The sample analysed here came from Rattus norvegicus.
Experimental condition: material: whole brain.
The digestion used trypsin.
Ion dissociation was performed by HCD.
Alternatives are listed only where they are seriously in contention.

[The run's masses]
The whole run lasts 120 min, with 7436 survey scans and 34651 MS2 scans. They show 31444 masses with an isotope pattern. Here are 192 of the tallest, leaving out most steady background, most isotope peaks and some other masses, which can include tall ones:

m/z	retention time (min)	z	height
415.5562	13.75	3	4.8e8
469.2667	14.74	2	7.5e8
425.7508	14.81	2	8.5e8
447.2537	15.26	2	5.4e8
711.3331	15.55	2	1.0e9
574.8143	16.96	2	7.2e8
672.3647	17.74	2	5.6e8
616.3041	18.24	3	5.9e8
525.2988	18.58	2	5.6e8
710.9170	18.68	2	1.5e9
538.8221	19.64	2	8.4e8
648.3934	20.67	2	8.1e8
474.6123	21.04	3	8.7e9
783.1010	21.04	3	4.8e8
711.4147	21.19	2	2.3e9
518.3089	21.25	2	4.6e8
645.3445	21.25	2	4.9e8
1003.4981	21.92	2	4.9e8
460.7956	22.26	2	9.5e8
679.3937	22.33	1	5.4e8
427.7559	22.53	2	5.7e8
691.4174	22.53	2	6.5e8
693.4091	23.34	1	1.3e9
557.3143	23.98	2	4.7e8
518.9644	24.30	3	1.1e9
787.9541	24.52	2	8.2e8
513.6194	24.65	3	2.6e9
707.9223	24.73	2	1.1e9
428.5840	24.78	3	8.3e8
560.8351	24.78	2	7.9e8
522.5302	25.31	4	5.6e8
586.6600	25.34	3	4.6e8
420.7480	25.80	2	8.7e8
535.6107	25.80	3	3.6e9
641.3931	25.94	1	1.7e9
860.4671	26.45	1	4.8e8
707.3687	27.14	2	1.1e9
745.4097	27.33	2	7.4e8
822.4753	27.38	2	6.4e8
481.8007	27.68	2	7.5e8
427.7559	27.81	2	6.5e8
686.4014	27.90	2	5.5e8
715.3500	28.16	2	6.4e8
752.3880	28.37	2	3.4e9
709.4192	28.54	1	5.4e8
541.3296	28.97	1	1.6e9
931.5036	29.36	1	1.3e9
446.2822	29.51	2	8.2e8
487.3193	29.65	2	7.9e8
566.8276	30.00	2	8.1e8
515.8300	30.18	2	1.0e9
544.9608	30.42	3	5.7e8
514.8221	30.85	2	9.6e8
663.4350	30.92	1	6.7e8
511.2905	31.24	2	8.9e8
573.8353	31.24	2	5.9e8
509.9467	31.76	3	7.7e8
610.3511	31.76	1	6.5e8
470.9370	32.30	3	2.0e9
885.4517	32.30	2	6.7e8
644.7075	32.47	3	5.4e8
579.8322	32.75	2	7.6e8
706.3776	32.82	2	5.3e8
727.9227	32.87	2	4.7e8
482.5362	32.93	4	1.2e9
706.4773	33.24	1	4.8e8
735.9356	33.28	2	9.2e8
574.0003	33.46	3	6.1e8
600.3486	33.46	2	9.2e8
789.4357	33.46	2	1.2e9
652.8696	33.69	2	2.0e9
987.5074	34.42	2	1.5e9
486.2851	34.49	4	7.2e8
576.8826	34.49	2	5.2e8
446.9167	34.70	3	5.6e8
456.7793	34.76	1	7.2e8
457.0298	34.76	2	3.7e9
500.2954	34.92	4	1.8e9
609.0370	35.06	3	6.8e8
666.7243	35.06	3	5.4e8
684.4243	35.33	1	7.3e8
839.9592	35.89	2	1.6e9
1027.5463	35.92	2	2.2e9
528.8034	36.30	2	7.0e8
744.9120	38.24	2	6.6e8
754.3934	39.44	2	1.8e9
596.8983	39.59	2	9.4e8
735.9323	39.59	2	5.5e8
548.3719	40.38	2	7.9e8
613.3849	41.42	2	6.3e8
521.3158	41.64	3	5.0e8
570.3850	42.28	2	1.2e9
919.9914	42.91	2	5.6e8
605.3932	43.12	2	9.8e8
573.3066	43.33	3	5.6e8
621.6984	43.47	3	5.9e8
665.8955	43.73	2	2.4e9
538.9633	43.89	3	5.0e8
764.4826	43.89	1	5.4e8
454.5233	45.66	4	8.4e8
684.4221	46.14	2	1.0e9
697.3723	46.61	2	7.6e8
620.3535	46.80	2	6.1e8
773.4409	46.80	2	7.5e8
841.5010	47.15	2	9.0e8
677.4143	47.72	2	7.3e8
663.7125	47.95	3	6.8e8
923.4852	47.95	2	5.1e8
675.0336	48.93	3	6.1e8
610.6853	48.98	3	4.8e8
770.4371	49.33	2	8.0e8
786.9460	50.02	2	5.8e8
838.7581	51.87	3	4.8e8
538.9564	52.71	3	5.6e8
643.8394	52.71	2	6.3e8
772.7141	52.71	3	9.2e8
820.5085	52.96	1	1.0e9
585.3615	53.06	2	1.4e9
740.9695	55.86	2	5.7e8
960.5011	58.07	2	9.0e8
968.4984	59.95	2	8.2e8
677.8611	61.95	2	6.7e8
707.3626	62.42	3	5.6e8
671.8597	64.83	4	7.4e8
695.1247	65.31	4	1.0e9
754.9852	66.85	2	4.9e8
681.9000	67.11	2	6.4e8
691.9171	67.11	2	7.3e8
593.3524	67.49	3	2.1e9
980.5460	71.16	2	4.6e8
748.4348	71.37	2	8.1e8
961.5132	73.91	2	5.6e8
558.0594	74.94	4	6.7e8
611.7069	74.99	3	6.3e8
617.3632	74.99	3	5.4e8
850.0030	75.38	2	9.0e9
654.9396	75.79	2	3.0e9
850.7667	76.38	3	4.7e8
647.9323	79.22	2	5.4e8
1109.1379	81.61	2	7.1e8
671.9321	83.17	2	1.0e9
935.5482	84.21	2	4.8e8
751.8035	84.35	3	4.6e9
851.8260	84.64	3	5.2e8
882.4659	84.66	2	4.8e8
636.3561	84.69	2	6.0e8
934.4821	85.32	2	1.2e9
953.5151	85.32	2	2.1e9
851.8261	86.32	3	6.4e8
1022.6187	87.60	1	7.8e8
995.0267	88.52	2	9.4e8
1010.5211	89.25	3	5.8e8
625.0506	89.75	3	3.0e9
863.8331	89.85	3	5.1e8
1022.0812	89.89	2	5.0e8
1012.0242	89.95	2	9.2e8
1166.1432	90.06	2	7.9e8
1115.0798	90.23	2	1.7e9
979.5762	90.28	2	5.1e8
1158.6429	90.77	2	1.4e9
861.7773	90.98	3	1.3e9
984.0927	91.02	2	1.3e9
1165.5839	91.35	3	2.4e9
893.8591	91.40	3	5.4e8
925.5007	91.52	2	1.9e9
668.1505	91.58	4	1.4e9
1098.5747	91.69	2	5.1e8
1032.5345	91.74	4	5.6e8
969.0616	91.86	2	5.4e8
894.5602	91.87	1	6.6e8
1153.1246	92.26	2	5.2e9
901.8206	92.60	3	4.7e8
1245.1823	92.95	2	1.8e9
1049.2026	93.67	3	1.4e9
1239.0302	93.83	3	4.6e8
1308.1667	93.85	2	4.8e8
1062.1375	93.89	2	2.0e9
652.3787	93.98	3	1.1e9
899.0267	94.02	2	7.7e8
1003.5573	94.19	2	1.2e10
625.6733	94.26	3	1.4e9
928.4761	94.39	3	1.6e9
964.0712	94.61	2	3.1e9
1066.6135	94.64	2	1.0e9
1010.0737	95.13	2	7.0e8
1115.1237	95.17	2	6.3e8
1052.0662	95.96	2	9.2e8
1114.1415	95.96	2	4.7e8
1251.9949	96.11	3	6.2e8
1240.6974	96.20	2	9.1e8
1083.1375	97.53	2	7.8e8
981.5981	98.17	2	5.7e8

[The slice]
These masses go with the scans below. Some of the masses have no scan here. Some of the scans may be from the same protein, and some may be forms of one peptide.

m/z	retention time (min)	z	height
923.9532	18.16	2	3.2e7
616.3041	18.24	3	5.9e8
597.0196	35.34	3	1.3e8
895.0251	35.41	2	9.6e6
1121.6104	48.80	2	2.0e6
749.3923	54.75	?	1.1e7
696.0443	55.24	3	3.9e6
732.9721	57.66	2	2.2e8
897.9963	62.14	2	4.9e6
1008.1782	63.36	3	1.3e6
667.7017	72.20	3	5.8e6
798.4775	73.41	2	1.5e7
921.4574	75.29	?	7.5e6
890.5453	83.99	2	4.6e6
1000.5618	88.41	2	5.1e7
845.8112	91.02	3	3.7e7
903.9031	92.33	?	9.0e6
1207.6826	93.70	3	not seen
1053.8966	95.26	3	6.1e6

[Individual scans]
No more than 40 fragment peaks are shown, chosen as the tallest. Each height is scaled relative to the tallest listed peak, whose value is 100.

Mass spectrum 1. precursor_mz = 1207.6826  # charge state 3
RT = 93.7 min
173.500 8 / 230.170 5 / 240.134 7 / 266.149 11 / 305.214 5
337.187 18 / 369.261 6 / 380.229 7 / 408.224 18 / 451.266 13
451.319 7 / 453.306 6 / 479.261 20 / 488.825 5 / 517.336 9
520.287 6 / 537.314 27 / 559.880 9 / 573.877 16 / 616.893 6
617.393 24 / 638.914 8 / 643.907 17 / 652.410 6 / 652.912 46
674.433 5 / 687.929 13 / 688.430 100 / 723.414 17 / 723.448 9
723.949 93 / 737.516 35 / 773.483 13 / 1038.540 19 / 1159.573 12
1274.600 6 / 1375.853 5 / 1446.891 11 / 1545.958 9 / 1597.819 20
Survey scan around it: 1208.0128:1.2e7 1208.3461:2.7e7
Ions assigned:
  537.314 y5
  723.414 y7
  1159.573 y11
  1274.600 y12
  1597.819 y15
  1038.540 y21(2+)
  737.516 b1
  369.261 b1(2+)
  453.306 b3(2+)
  488.825 b4(2+)
  517.336 b5(2+)
  573.877 b6(2+)
  617.393 b7(2+)
  652.912 b8(2+)
  1375.853 b9
  688.430 b9(2+)
  1446.891 b10
  723.949 b10(2+)
  1545.958 b11
  773.483 b11(2+)
  520.287 y5-NH3
  643.907 b8-H2O(2+)
  240.134 int(PAA)
  266.149 int(PPA)
  337.187 int(PPAA)
  408.224 int(PPAAA)
  479.261 int(PPAAAA)
  305.214 intact tag
Possible peptides: {"[TMTpro]-K[TMTpro]PAAGLSAAAVPPAAAAPLLDFSSDSVPPAPR": "90%"}

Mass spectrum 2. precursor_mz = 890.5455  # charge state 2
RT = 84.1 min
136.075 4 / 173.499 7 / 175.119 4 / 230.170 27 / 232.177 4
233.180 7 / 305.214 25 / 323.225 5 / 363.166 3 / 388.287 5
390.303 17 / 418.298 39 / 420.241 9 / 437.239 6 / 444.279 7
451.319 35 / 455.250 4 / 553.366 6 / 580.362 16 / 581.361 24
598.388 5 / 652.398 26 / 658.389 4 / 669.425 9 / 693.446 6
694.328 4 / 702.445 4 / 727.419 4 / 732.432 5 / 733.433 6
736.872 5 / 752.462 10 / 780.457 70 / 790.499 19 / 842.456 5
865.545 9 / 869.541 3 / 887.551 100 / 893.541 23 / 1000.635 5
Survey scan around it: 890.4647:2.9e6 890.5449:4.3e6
Ions assigned:
  451.319 y1
  580.362 y2
  693.446 y3
  790.499 y4
  887.551 y5
  444.279 y5(2+)
  1000.635 y6
  418.298 b1
  581.361 b2
  652.398 b3
  780.457 b4
  893.541 b5
  869.541 y5-H2O
  390.303 a1
  553.366 a2
  752.462 a4
  865.545 a5
  363.166 int(YAQ)
  437.239 int(PPIE)
  136.075 Y immonium
  305.214 intact tag
Possible peptides: {"[TMTpro]-LYAQIPPIEK[TMTpro]": "99%"}

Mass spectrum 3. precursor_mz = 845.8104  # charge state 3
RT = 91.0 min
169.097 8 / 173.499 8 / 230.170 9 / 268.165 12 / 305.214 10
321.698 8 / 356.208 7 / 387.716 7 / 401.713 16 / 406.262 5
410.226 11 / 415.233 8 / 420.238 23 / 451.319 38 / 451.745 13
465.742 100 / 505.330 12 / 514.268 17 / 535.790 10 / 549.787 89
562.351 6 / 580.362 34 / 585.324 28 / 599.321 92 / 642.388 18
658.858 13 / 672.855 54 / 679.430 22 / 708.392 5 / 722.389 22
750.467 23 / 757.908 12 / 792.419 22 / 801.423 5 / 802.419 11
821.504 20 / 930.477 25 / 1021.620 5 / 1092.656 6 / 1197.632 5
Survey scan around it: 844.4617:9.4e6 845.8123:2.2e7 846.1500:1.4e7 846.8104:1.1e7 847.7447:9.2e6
Ions assigned:
  451.319 y1
  580.362 y2
  679.430 y3
  750.467 y4
  821.504 y5
  1021.620 y7
  1092.656 y8
  406.262 b1
  505.330 b2
  642.388 b3
  321.698 b3(2+)
  802.419 b4
  401.713 b4(2+)
  930.477 b5
  465.742 b5(2+)
  514.268 b6(2+)
  549.787 b7(2+)
  1197.632 b8
  599.321 b8(2+)
  672.855 b9(2+)
  722.389 b10(2+)
  757.908 b11(2+)
  801.423 b12(2+)
  562.351 y2-H2O
  792.419 b12-H2O(2+)
  169.097 int(PA)
  268.165 int(PAV)
  415.233 int(PAVF)
  305.214 intact tag
Possible peptides: {"[TMTpro]-TVHC[Carbamidomethyl]QPAVFVASLAAVEK[TMTpro]": "99%"}

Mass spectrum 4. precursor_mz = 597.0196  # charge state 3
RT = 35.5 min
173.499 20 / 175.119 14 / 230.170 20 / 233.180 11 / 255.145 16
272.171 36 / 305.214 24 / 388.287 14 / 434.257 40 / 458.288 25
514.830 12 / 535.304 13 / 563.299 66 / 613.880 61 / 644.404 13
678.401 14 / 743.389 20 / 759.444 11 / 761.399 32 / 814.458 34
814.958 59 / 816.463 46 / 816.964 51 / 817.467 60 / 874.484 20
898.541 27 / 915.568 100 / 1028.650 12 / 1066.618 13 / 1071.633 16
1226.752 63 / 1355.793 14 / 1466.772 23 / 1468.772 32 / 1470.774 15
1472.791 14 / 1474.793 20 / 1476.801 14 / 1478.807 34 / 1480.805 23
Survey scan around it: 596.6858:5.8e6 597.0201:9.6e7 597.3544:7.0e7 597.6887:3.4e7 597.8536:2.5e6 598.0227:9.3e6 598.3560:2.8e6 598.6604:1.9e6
Ions assigned:
  175.119 y1
  272.171 y2
  915.568 y5
  458.288 y5(2+)
  1028.650 y6
  514.830 y6(2+)
  1226.752 y8
  613.880 y8(2+)
  1355.793 y9
  678.401 y9(2+)
  434.257 b1
  563.299 b2
  761.399 b4
  874.484 b5
  759.444 b8(2+)
  255.145 y2-NH3
  898.541 y5-NH3
  743.389 b4-H2O
  535.304 a2
  644.404 int(PNK[TMTpro])
  305.214 intact tag
Possible peptides: {"[TMTpro]-EEPTLPNK[TMTpro]PR": "99%"}

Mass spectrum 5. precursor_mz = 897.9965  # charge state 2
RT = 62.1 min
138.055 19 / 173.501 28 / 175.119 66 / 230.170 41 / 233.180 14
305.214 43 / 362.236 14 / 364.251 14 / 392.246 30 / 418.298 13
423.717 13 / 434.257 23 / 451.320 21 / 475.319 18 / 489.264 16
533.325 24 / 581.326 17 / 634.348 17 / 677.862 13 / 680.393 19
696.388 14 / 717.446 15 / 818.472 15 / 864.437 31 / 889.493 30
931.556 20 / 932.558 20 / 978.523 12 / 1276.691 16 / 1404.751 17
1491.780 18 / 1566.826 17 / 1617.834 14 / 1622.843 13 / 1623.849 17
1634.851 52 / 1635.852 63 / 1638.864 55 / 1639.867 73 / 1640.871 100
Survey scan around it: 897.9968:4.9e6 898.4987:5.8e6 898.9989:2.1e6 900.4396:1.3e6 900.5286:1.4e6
Ions assigned:
  175.119 y1
  818.472 y8
  931.556 y9
  581.326 y11(2+)
  392.246 b1
  634.348 b3
  864.437 b5
  364.251 a1
  305.214 intact tag
  932.558 y9+i
Possible peptides: {"[TMTpro]-SQNTELASTASLLR": "90%"}

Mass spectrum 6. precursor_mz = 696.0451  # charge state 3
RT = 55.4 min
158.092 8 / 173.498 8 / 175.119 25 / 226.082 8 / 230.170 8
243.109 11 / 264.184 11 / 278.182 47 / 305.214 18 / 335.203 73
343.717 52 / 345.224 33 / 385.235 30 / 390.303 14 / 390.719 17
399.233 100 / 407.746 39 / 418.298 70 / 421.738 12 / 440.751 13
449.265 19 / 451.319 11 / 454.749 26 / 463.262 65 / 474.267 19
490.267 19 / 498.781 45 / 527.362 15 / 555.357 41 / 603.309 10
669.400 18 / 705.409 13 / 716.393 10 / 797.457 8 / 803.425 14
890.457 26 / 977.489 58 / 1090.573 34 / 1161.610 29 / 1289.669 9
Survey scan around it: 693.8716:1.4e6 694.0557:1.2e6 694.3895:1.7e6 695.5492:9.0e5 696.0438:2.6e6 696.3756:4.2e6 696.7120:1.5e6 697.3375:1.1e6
Ions assigned:
  175.119 y1
  345.224 y3
  474.267 y4
  603.309 y5
  716.393 y6
  803.425 y7
  890.457 y8
  977.489 y9
  1090.573 y10
  1161.610 y11
  1289.669 y12
  418.298 b1
  555.357 b2
  278.182 b2(2+)
  669.400 b3
  335.203 b3(2+)
  797.457 b4
  399.233 b4(2+)
  463.262 b5(2+)
  498.781 b6(2+)
  158.092 y1-NH3
  390.719 b4-NH3(2+)
  454.749 b5-NH3(2+)
  490.267 b6-NH3(2+)
  390.303 a1
  527.362 a2
  243.109 int(NQ)
  305.214 intact tag
Possible peptides: {"[TMTpro]-LHNQQALSSSIEEGLR": "99%"}

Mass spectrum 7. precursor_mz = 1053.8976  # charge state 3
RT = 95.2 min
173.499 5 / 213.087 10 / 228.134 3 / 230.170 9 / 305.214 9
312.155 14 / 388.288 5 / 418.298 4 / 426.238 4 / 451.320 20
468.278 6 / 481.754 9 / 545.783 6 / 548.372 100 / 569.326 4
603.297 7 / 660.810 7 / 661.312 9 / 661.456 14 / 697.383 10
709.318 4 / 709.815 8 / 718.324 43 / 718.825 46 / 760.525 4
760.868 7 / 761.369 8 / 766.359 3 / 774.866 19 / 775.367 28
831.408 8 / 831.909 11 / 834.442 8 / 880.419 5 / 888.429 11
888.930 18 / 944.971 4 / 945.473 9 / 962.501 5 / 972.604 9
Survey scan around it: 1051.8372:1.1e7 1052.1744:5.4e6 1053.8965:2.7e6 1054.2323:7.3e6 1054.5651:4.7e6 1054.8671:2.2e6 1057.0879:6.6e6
Ions assigned:
  451.320 y1
  548.372 y2
  661.456 y3
  760.525 y4
  972.604 y6
  468.278 b1
  569.326 b2
  697.383 b3
  834.442 b4
  962.501 b5
  481.754 b5(2+)
  545.783 b6(2+)
  603.297 b7(2+)
  660.810 b8(2+)
  718.324 b9(2+)
  774.866 b10(2+)
  831.408 b11(2+)
  888.429 b12(2+)
  944.971 b13(2+)
  945.473 b5-NH3
  709.318 b9-H2O(2+)
  709.815 b9-NH3(2+)
  766.359 b10-NH3(2+)
  213.087 int(PD)
  228.134 int(LN)
  312.155 int(PDV)
  305.214 intact tag
  661.312 b8(2+)+i
  718.825 b9(2+)+i
  775.367 b10(2+)+i
  831.909 b11(2+)+i
  888.930 b12(2+)+i
Possible peptides: {"[TMTpro]-YTQHQQDDDLLNLIDAPDVLPK[TMTpro]": "99%"}

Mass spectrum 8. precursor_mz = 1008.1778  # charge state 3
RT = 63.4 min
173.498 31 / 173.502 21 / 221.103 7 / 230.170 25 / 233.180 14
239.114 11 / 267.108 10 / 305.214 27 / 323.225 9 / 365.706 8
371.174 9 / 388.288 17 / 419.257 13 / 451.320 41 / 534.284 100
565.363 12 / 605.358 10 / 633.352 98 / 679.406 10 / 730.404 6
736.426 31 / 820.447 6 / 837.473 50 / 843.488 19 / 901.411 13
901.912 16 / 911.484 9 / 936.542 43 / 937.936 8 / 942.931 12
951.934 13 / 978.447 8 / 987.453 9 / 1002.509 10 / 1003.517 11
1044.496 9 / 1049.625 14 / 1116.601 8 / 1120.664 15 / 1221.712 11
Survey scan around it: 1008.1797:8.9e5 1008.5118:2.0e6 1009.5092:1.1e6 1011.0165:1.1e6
Ions assigned:
  451.320 y1
  565.363 y2
  679.406 y3
  736.426 y4
  837.473 y5
  936.542 y6
  1049.625 y7
  1120.664 y8
  1221.712 y9
  419.257 b1
  534.284 b2
  633.352 b3
  730.404 b4
  843.488 b5
  1003.517 b6
  1116.601 b7
  901.411 b13(2+)
  951.934 b14(2+)
  987.453 b15(2+)
  820.447 y5-NH3
  942.931 b14-H2O(2+)
  978.447 b15-H2O(2+)
  605.358 a3
  1002.509 prec-NH3(3+)
  221.103 int(HT-H2O)
  239.114 int(HT)
  267.108 int(EH)
  371.174 int(PIC[Carbamidomethyl])
  305.214 intact tag
  901.912 b13(2+)+i
Possible peptides: {"[TMTpro]-NDVPIC[Carbamidomethyl]LSC[Carbamidomethyl]GDEHTAIVTGNNK[TMTpro]": "99%"}

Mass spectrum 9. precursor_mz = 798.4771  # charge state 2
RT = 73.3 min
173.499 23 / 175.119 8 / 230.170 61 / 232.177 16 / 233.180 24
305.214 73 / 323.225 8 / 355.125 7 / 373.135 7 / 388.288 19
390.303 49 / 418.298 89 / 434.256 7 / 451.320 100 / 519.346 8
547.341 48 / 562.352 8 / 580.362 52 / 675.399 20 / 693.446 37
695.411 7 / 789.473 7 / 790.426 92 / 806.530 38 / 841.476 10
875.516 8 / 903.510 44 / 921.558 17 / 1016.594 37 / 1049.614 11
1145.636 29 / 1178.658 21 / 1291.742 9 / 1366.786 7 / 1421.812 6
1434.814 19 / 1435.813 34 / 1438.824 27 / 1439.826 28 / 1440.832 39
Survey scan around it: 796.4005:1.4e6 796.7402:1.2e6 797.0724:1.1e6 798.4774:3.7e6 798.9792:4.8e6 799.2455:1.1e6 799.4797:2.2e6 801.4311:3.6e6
Ions assigned:
  451.320 y1
  580.362 y2
  693.446 y3
  806.530 y4
  921.558 y5
  1049.614 y6
  1178.658 y7
  418.298 b1
  547.341 b2
  675.399 b3
  790.426 b4
  903.510 b5
  1016.594 b6
  1145.636 b7
  562.352 y2-H2O
  390.303 a1
  519.346 a2
  875.516 a5
  789.473 prec-H2O(2+)
  355.125 int(EQD-H2O)
  373.135 int(EQD)
  305.214 intact tag
Possible peptides: {"[TMTpro]-IEQDLLEK[TMTpro]": "99%"}

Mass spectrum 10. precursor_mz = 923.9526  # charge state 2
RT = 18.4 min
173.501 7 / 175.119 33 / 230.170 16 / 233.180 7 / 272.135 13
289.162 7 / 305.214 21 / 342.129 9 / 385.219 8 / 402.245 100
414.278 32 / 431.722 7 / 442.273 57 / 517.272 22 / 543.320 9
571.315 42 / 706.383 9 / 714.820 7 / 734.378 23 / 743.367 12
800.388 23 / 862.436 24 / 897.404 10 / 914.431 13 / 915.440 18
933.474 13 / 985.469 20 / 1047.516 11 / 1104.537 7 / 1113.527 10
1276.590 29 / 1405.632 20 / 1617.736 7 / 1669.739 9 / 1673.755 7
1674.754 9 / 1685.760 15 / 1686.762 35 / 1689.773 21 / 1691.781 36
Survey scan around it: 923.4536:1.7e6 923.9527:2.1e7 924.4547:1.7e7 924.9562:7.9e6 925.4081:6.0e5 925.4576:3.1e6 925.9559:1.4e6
Ions assigned:
  175.119 y1
  289.162 y2
  402.245 y3
  517.272 y4
  743.367 y6
  800.388 y7
  914.431 y8
  985.469 y9
  1113.527 y10
  1276.590 y11
  1405.632 y12
  442.273 b1
  571.315 b2
  734.378 b3
  862.436 b4
  933.474 b5
  1047.516 b6
  1104.537 b7
  272.135 y2-NH3
  385.219 y3-NH3
  897.404 y8-NH3
  714.820 b10-NH3(2+)
  414.278 a1
  543.320 a2
  706.383 a3
  915.440 prec-NH3(2+)
  342.129 int(PED)
  305.214 intact tag
Possible peptides: {"[TMTpro]-HEYQANGPEDLNR": "99%"}

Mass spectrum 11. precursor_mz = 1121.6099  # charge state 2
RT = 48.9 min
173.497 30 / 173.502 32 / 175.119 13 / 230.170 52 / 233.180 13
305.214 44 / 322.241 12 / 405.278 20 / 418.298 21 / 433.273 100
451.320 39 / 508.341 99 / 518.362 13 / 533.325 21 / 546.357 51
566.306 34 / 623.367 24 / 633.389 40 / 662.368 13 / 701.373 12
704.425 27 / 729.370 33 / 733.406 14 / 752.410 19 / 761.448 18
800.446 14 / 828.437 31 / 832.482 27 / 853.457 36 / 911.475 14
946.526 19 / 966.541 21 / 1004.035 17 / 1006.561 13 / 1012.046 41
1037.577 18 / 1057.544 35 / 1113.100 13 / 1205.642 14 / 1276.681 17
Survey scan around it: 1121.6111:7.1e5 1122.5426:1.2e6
Ions assigned:
  451.320 y1
  508.341 y2
  623.367 y3
  752.410 y4
  853.457 y5
  966.541 y6
  1037.577 y7
  433.273 b1
  546.357 b2
  633.389 b3
  704.425 b4
  761.448 b5
  832.482 b6
  946.526 b7
  1205.642 b10
  1276.681 b11
  405.278 a1
  518.362 a2
  1113.100 prec-NH3(2+)
  305.214 intact tag
Possible peptides: {"[TMTpro]-QLSAGANTSAALTEDGK[TMTpro]": "99%"}

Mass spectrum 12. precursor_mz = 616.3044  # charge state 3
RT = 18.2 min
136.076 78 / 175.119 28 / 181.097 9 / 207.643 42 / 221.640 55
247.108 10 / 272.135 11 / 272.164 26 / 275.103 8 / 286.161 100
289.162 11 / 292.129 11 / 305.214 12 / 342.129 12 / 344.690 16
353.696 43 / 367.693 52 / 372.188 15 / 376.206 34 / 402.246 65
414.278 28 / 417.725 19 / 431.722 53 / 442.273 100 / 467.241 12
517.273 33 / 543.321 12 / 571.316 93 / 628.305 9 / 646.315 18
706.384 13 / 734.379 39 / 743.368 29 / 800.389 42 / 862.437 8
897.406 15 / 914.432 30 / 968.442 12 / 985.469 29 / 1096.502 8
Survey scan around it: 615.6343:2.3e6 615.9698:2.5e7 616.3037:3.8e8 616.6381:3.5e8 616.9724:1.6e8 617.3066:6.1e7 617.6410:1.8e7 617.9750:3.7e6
The same neutral mass as scan 10, in a different charge state and at about the same time. Recurring here: that scan's y1, y2, y3, y4, y6, y7, y8 and y9.
Ions assigned:
  175.119 y1
  289.162 y2
  402.246 y3
  517.273 y4
  646.315 y5
  743.368 y6
  372.188 y6(2+)
  800.389 y7
  914.432 y8
  985.469 y9
  442.273 b1
  221.640 b1(2+)
  571.316 b2
  286.161 b2(2+)
  734.379 b3
  367.693 b3(2+)
  862.437 b4
  431.722 b4(2+)
  467.241 b5(2+)
  272.135 y2-NH3
  628.305 y5-H2O
  897.406 y8-NH3
  968.442 y9-NH3
  1096.502 y10-NH3
  414.278 a1
  543.321 a2
  706.384 a3
  292.129 int(YQ)
  342.129 int(PED)
  136.076 Y immonium
  305.214 intact tag
Possible peptides: {"[TMTpro]-HEYQANGPEDLNR": "99%"}

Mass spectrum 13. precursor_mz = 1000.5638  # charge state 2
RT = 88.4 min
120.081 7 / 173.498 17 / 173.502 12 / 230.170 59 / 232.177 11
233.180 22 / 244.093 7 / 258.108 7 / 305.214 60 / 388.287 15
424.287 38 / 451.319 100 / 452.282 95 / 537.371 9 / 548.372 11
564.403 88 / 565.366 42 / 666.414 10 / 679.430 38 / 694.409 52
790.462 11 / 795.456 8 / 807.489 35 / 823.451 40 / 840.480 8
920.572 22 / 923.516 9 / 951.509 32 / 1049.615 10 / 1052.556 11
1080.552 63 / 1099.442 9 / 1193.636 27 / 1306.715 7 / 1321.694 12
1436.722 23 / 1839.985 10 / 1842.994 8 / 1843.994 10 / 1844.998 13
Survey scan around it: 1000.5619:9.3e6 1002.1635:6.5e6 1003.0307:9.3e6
Ions assigned:
  451.319 y1
  564.403 y2
  679.430 y3
  807.489 y4
  920.572 y5
  1049.615 y6
  1306.715 y8
  452.282 b1
  565.366 b2
  694.409 b3
  823.451 b4
  951.509 b5
  1080.552 b6
  1193.636 b7
  1321.694 b8
  1436.722 b9
  790.462 y4-NH3
  424.287 a1
  537.371 a2
  666.414 a3
  795.456 a4
  923.516 a5
  1052.556 a6
  244.093 int(QD)
  258.108 int(EQ)
  120.081 F immonium
  305.214 intact tag
Possible peptides: {"[TMTpro]-FLEEQEIQDLK[TMTpro]": "99%"}

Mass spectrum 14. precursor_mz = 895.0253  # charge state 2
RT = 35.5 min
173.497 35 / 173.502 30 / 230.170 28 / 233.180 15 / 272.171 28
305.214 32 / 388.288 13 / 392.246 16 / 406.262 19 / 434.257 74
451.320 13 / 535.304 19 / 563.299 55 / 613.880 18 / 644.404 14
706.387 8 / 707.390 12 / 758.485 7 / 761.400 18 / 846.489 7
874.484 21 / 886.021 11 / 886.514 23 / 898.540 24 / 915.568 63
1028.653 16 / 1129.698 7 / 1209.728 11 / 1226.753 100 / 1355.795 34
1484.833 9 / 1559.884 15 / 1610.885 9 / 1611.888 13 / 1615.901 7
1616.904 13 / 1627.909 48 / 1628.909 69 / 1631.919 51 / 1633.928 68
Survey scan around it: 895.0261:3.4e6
The same neutral mass as scan 4, at another charge and at about the same time. Shared peaks include that scan's b4, b5, y2, y5, y6, y8, y8(2+) and y9.
Ions assigned:
  272.171 y2
  915.568 y5
  1028.653 y6
  1129.698 y7
  1226.753 y8
  613.880 y8(2+)
  1355.795 y9
  434.257 b1
  563.299 b2
  761.400 b4
  874.484 b5
  898.540 y5-NH3
  1209.728 y8-NH3
  406.262 a1
  535.304 a2
  846.489 a5
  886.021 prec-H2O(2+)
  886.514 prec-NH3(2+)
  644.404 int(PNK[TMTpro])
  305.214 intact tag
Possible peptides: {"[TMTpro]-EEPTLPNK[TMTpro]PR": "99%"}

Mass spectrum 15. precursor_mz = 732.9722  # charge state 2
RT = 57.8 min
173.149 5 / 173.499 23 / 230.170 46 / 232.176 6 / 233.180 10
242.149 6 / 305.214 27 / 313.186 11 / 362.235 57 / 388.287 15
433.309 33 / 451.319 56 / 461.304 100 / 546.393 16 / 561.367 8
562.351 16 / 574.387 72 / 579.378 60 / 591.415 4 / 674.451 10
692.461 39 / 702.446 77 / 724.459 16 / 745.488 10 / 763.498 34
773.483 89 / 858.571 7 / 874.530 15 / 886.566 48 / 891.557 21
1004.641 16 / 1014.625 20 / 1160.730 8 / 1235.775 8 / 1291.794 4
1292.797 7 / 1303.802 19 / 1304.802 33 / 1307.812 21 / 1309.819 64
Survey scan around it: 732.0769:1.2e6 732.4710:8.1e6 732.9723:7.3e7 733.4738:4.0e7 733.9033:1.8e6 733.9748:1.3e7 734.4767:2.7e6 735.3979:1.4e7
Ions assigned:
  451.319 y1
  579.378 y2
  692.461 y3
  763.498 y4
  891.557 y5
  1004.641 y6
  362.235 b1
  461.304 b2
  574.387 b3
  702.446 b4
  773.483 b5
  886.566 b6
  1014.625 b7
  561.367 y2-H2O
  562.351 y2-NH3
  674.451 y3-H2O
  745.488 y4-H2O
  874.530 y5-NH3
  433.309 a2
  546.393 a3
  858.571 a6
  724.459 prec-NH3(2+)
  242.149 int(IQ)
  313.186 int(IQA)
  305.214 intact tag
Possible peptides: {"[TMTpro]-GVIQAIQK[TMTpro]": "99%"}

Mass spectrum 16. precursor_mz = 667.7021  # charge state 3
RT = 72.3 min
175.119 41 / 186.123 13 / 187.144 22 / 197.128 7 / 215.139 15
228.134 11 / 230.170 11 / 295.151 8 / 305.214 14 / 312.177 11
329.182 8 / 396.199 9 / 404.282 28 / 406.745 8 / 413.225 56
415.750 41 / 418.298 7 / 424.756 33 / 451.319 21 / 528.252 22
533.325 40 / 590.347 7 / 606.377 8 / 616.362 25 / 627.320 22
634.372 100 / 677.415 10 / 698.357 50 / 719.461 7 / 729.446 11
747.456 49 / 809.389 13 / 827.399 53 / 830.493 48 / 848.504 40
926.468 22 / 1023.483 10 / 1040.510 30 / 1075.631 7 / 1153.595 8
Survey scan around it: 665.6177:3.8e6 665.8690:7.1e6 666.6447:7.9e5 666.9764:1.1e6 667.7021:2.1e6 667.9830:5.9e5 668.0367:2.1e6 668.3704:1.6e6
Ions assigned:
  175.119 y1
  312.177 y2
  413.225 y3
  528.252 y4
  627.320 y5
  698.357 y6
  827.399 y7
  926.468 y8
  1040.510 y9
  1153.595 y10
  404.282 b1
  533.325 b2
  634.372 b3
  747.456 b4
  848.504 b5
  1075.631 b7
  295.151 y2-NH3
  396.199 y3-NH3
  809.389 y7-H2O
  1023.483 y9-NH3
  616.362 b3-H2O
  729.446 b4-H2O
  830.493 b5-H2O
  606.377 a3
  719.461 a4
  187.144 int(TI-CO)
  197.128 int(TI-H2O)
  215.139 int(TI)
  228.134 int(LN)
  329.182 int(TLN)
  305.214 intact tag
Possible peptides: {"[TMTpro]-VETITLNVEAVDTHR": "99%"}

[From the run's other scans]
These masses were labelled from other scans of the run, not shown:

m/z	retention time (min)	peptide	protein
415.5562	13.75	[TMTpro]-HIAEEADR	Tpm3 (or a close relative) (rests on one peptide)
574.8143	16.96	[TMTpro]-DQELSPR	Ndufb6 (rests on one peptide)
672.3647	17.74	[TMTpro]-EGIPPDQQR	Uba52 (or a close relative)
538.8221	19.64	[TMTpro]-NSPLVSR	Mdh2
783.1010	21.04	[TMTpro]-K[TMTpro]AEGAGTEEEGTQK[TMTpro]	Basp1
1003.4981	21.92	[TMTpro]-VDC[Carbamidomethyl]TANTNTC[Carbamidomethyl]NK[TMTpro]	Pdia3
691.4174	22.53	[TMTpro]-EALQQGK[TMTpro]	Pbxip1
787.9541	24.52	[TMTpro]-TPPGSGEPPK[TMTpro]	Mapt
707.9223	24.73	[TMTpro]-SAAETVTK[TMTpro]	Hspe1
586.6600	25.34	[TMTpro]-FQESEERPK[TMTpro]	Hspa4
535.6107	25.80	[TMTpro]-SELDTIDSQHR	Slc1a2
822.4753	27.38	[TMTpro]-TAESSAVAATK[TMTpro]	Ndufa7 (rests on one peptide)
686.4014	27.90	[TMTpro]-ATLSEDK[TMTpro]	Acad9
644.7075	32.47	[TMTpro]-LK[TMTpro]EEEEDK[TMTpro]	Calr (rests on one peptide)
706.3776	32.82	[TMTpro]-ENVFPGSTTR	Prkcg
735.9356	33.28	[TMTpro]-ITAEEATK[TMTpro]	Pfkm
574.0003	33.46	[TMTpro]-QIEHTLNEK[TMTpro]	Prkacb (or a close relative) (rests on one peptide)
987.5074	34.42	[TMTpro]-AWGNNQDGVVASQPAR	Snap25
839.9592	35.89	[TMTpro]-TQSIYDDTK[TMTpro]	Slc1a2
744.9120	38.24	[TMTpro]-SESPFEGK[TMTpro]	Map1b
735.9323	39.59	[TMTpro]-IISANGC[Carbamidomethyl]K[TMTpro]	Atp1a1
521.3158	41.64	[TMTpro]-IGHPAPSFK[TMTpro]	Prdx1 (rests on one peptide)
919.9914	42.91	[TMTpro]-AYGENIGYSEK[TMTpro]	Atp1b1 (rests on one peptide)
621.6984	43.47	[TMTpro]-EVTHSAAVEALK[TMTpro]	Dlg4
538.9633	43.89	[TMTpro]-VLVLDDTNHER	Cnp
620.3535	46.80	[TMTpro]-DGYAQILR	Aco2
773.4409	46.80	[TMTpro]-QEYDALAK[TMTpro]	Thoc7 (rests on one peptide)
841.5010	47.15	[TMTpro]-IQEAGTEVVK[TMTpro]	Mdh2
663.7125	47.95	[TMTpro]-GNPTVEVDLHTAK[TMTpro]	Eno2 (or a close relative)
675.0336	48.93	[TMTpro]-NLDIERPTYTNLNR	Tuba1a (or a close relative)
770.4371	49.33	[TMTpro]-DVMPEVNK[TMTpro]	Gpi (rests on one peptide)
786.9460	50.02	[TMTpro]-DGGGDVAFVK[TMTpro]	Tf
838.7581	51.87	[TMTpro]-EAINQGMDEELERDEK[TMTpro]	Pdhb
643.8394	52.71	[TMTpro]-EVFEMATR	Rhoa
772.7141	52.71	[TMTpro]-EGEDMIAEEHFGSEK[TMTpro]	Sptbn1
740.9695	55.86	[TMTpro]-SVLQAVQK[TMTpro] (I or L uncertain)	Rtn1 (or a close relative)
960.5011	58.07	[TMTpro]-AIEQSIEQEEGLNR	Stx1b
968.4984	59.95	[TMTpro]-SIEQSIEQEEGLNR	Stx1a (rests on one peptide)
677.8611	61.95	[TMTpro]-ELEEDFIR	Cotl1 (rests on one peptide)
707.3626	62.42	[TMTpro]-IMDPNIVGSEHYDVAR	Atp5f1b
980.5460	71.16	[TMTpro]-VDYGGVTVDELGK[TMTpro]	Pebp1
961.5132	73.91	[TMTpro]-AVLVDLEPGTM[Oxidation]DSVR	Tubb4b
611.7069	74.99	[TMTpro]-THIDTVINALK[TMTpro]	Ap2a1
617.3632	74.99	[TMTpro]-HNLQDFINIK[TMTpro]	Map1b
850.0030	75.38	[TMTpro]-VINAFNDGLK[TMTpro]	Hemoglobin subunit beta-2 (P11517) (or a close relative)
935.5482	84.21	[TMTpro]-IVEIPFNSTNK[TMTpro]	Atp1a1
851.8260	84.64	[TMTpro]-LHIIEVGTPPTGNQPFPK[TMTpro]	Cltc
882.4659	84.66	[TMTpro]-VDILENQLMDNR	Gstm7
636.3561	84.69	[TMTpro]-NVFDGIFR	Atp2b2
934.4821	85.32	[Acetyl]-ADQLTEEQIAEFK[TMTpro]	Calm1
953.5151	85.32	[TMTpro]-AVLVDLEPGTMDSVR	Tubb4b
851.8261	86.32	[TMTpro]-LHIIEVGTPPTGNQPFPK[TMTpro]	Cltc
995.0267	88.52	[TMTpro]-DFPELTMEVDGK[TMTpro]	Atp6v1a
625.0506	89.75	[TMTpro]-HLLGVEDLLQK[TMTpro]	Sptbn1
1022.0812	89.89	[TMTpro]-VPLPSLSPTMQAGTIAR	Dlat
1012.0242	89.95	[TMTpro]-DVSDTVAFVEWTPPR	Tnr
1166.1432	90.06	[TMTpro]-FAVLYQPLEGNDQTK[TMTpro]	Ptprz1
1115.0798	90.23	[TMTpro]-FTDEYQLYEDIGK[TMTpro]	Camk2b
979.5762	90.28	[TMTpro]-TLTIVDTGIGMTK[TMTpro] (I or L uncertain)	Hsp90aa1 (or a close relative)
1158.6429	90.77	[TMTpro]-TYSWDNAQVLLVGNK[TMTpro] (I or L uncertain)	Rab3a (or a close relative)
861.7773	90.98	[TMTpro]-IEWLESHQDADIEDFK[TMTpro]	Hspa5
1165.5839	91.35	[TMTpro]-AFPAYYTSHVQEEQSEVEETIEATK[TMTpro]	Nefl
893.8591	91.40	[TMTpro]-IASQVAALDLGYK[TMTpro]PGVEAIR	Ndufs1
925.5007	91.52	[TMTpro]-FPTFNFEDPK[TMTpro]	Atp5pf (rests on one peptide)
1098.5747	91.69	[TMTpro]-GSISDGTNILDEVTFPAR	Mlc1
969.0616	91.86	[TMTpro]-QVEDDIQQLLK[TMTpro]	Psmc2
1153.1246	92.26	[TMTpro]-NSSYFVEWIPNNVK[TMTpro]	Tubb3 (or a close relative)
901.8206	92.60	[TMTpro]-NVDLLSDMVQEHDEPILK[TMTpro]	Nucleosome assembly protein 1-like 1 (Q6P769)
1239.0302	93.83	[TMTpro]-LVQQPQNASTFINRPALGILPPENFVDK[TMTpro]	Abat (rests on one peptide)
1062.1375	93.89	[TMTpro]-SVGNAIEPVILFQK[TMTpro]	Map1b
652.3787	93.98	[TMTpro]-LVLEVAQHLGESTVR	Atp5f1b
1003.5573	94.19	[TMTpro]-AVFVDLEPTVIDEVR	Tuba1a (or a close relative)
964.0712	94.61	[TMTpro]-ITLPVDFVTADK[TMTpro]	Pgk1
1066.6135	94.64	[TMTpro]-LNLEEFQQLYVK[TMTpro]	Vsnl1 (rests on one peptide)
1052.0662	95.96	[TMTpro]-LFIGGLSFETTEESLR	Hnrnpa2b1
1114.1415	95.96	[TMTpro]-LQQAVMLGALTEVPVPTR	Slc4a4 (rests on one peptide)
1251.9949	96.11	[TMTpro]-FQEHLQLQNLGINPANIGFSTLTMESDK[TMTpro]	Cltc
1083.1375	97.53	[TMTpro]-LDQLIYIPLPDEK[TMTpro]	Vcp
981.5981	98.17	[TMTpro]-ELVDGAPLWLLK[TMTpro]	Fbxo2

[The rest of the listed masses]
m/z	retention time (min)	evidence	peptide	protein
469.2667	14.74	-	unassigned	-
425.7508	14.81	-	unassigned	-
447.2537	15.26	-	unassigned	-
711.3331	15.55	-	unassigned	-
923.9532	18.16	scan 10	[TMTpro]-HEYQANGPEDLNR	Dstn
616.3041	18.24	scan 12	[TMTpro]-HEYQANGPEDLNR	Dstn
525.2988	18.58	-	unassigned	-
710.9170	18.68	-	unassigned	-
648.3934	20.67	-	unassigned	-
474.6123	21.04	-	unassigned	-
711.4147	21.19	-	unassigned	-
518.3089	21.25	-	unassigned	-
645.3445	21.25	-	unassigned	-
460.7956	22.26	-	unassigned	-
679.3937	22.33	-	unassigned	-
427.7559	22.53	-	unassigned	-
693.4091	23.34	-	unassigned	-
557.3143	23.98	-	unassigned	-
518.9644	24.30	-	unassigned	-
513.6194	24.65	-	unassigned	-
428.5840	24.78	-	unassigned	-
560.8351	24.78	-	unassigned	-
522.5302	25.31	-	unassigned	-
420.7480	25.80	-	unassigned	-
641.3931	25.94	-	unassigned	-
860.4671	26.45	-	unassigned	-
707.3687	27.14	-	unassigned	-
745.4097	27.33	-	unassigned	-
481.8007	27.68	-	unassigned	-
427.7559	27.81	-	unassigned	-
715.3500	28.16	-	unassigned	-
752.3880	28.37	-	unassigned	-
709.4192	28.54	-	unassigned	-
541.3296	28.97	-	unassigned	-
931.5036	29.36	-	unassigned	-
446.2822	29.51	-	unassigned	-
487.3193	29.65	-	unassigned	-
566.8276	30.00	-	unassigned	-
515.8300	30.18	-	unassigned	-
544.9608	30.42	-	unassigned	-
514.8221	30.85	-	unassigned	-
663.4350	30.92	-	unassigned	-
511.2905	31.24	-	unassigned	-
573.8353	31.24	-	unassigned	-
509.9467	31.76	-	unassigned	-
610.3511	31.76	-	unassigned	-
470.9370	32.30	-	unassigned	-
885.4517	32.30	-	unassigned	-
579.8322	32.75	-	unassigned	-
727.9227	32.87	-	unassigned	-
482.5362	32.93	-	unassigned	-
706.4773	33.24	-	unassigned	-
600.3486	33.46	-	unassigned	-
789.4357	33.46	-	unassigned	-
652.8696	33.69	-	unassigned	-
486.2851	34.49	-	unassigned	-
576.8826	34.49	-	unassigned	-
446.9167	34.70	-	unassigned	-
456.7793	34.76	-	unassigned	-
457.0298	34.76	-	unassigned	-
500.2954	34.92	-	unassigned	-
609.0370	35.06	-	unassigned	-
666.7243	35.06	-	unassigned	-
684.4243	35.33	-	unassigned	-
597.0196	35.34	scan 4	[TMTpro]-EEPTLPNK[TMTpro]PR	Slc24a2
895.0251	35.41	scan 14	[TMTpro]-EEPTLPNK[TMTpro]PR	Slc24a2
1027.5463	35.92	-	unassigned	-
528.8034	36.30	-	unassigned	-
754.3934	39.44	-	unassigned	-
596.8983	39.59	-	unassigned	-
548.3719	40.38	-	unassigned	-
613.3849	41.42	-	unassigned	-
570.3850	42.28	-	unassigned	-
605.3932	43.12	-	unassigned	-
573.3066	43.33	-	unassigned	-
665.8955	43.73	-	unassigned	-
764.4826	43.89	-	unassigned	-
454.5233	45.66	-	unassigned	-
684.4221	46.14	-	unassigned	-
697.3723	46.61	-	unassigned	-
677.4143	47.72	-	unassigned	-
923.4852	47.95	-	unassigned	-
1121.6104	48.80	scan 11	[TMTpro]-QLSAGANTSAALTEDGK[TMTpro]	Rpgr
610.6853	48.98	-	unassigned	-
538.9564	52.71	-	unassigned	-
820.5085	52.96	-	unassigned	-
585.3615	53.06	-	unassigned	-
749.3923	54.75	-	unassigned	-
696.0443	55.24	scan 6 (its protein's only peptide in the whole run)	[TMTpro]-LHNQQALSSSIEEGLR	Ring1 (rests on one peptide)
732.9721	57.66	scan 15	[TMTpro]-GVIQAIQK[TMTpro]	Rtn4
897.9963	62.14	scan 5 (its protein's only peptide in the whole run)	[TMTpro]-SQNTELASTASLLR	Jund (rests on one peptide)
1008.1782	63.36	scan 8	[TMTpro]-NDVPIC[Carbamidomethyl]LSC[Carbamidomethyl]GDEHTAIVTGNNK[TMTpro]	Rpgr
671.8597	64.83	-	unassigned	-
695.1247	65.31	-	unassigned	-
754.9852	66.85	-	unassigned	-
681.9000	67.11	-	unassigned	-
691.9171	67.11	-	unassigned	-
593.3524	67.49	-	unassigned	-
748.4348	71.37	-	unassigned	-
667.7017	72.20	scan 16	[TMTpro]-VETITLNVEAVDTHR	Pfkfb2
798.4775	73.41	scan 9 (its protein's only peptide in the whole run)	[TMTpro]-IEQDLLEK[TMTpro]	Nexn (rests on one peptide)
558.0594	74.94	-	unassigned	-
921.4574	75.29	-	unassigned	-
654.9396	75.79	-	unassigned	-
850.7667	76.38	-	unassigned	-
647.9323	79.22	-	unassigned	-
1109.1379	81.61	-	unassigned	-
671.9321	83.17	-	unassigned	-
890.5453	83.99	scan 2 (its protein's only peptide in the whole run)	[TMTpro]-LYAQIPPIEK[TMTpro]	Dnal1 (rests on one peptide)
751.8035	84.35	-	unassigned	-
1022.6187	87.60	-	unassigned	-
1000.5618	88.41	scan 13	[TMTpro]-FLEEQEIQDLK[TMTpro]	Pfkfb2
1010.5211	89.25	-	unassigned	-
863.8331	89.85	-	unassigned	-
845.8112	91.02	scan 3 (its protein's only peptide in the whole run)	[TMTpro]-TVHC[Carbamidomethyl]QPAVFVASLAAVEK[TMTpro]	Mcat (rests on one peptide)
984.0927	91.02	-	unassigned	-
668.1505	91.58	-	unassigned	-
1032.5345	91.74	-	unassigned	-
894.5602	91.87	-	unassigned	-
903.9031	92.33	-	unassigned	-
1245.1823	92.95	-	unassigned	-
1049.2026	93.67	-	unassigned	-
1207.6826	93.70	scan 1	[TMTpro]-K[TMTpro]PAAGLSAAAVPPAAAAPLLDFSSDSVPPAPR	Rtn4
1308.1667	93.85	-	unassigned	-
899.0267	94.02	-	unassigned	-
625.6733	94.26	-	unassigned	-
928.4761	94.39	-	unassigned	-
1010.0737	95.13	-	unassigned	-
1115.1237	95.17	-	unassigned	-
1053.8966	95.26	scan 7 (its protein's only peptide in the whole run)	[TMTpro]-YTQHQQDDDLLNLIDAPDVLPK[TMTpro]	Rhpn2 (rests on one peptide)
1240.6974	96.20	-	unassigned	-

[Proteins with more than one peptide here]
- Scans 1 and 15: 2 peptides of Reticulon-4 (Rtn4, Q9JK11). These scans cover residues 60-91 and 1030-1037 of its 1163 residues.
- Scans 8 and 11: 2 peptides of X-linked retinitis pigmentosa GTPase regulator (Rpgr, A0A8I6AFA8). These scans cover residues 72-93 and 182-198 of its 1035 residues.
- Scans 13 and 16: 2 peptides of 6-phosphofructo-2-kinase/fructose-2,6-bisphosphatase 2 (Pfkfb2, Q9JJH5). These scans cover residues 291-301 and 435-449 of its 557 residues.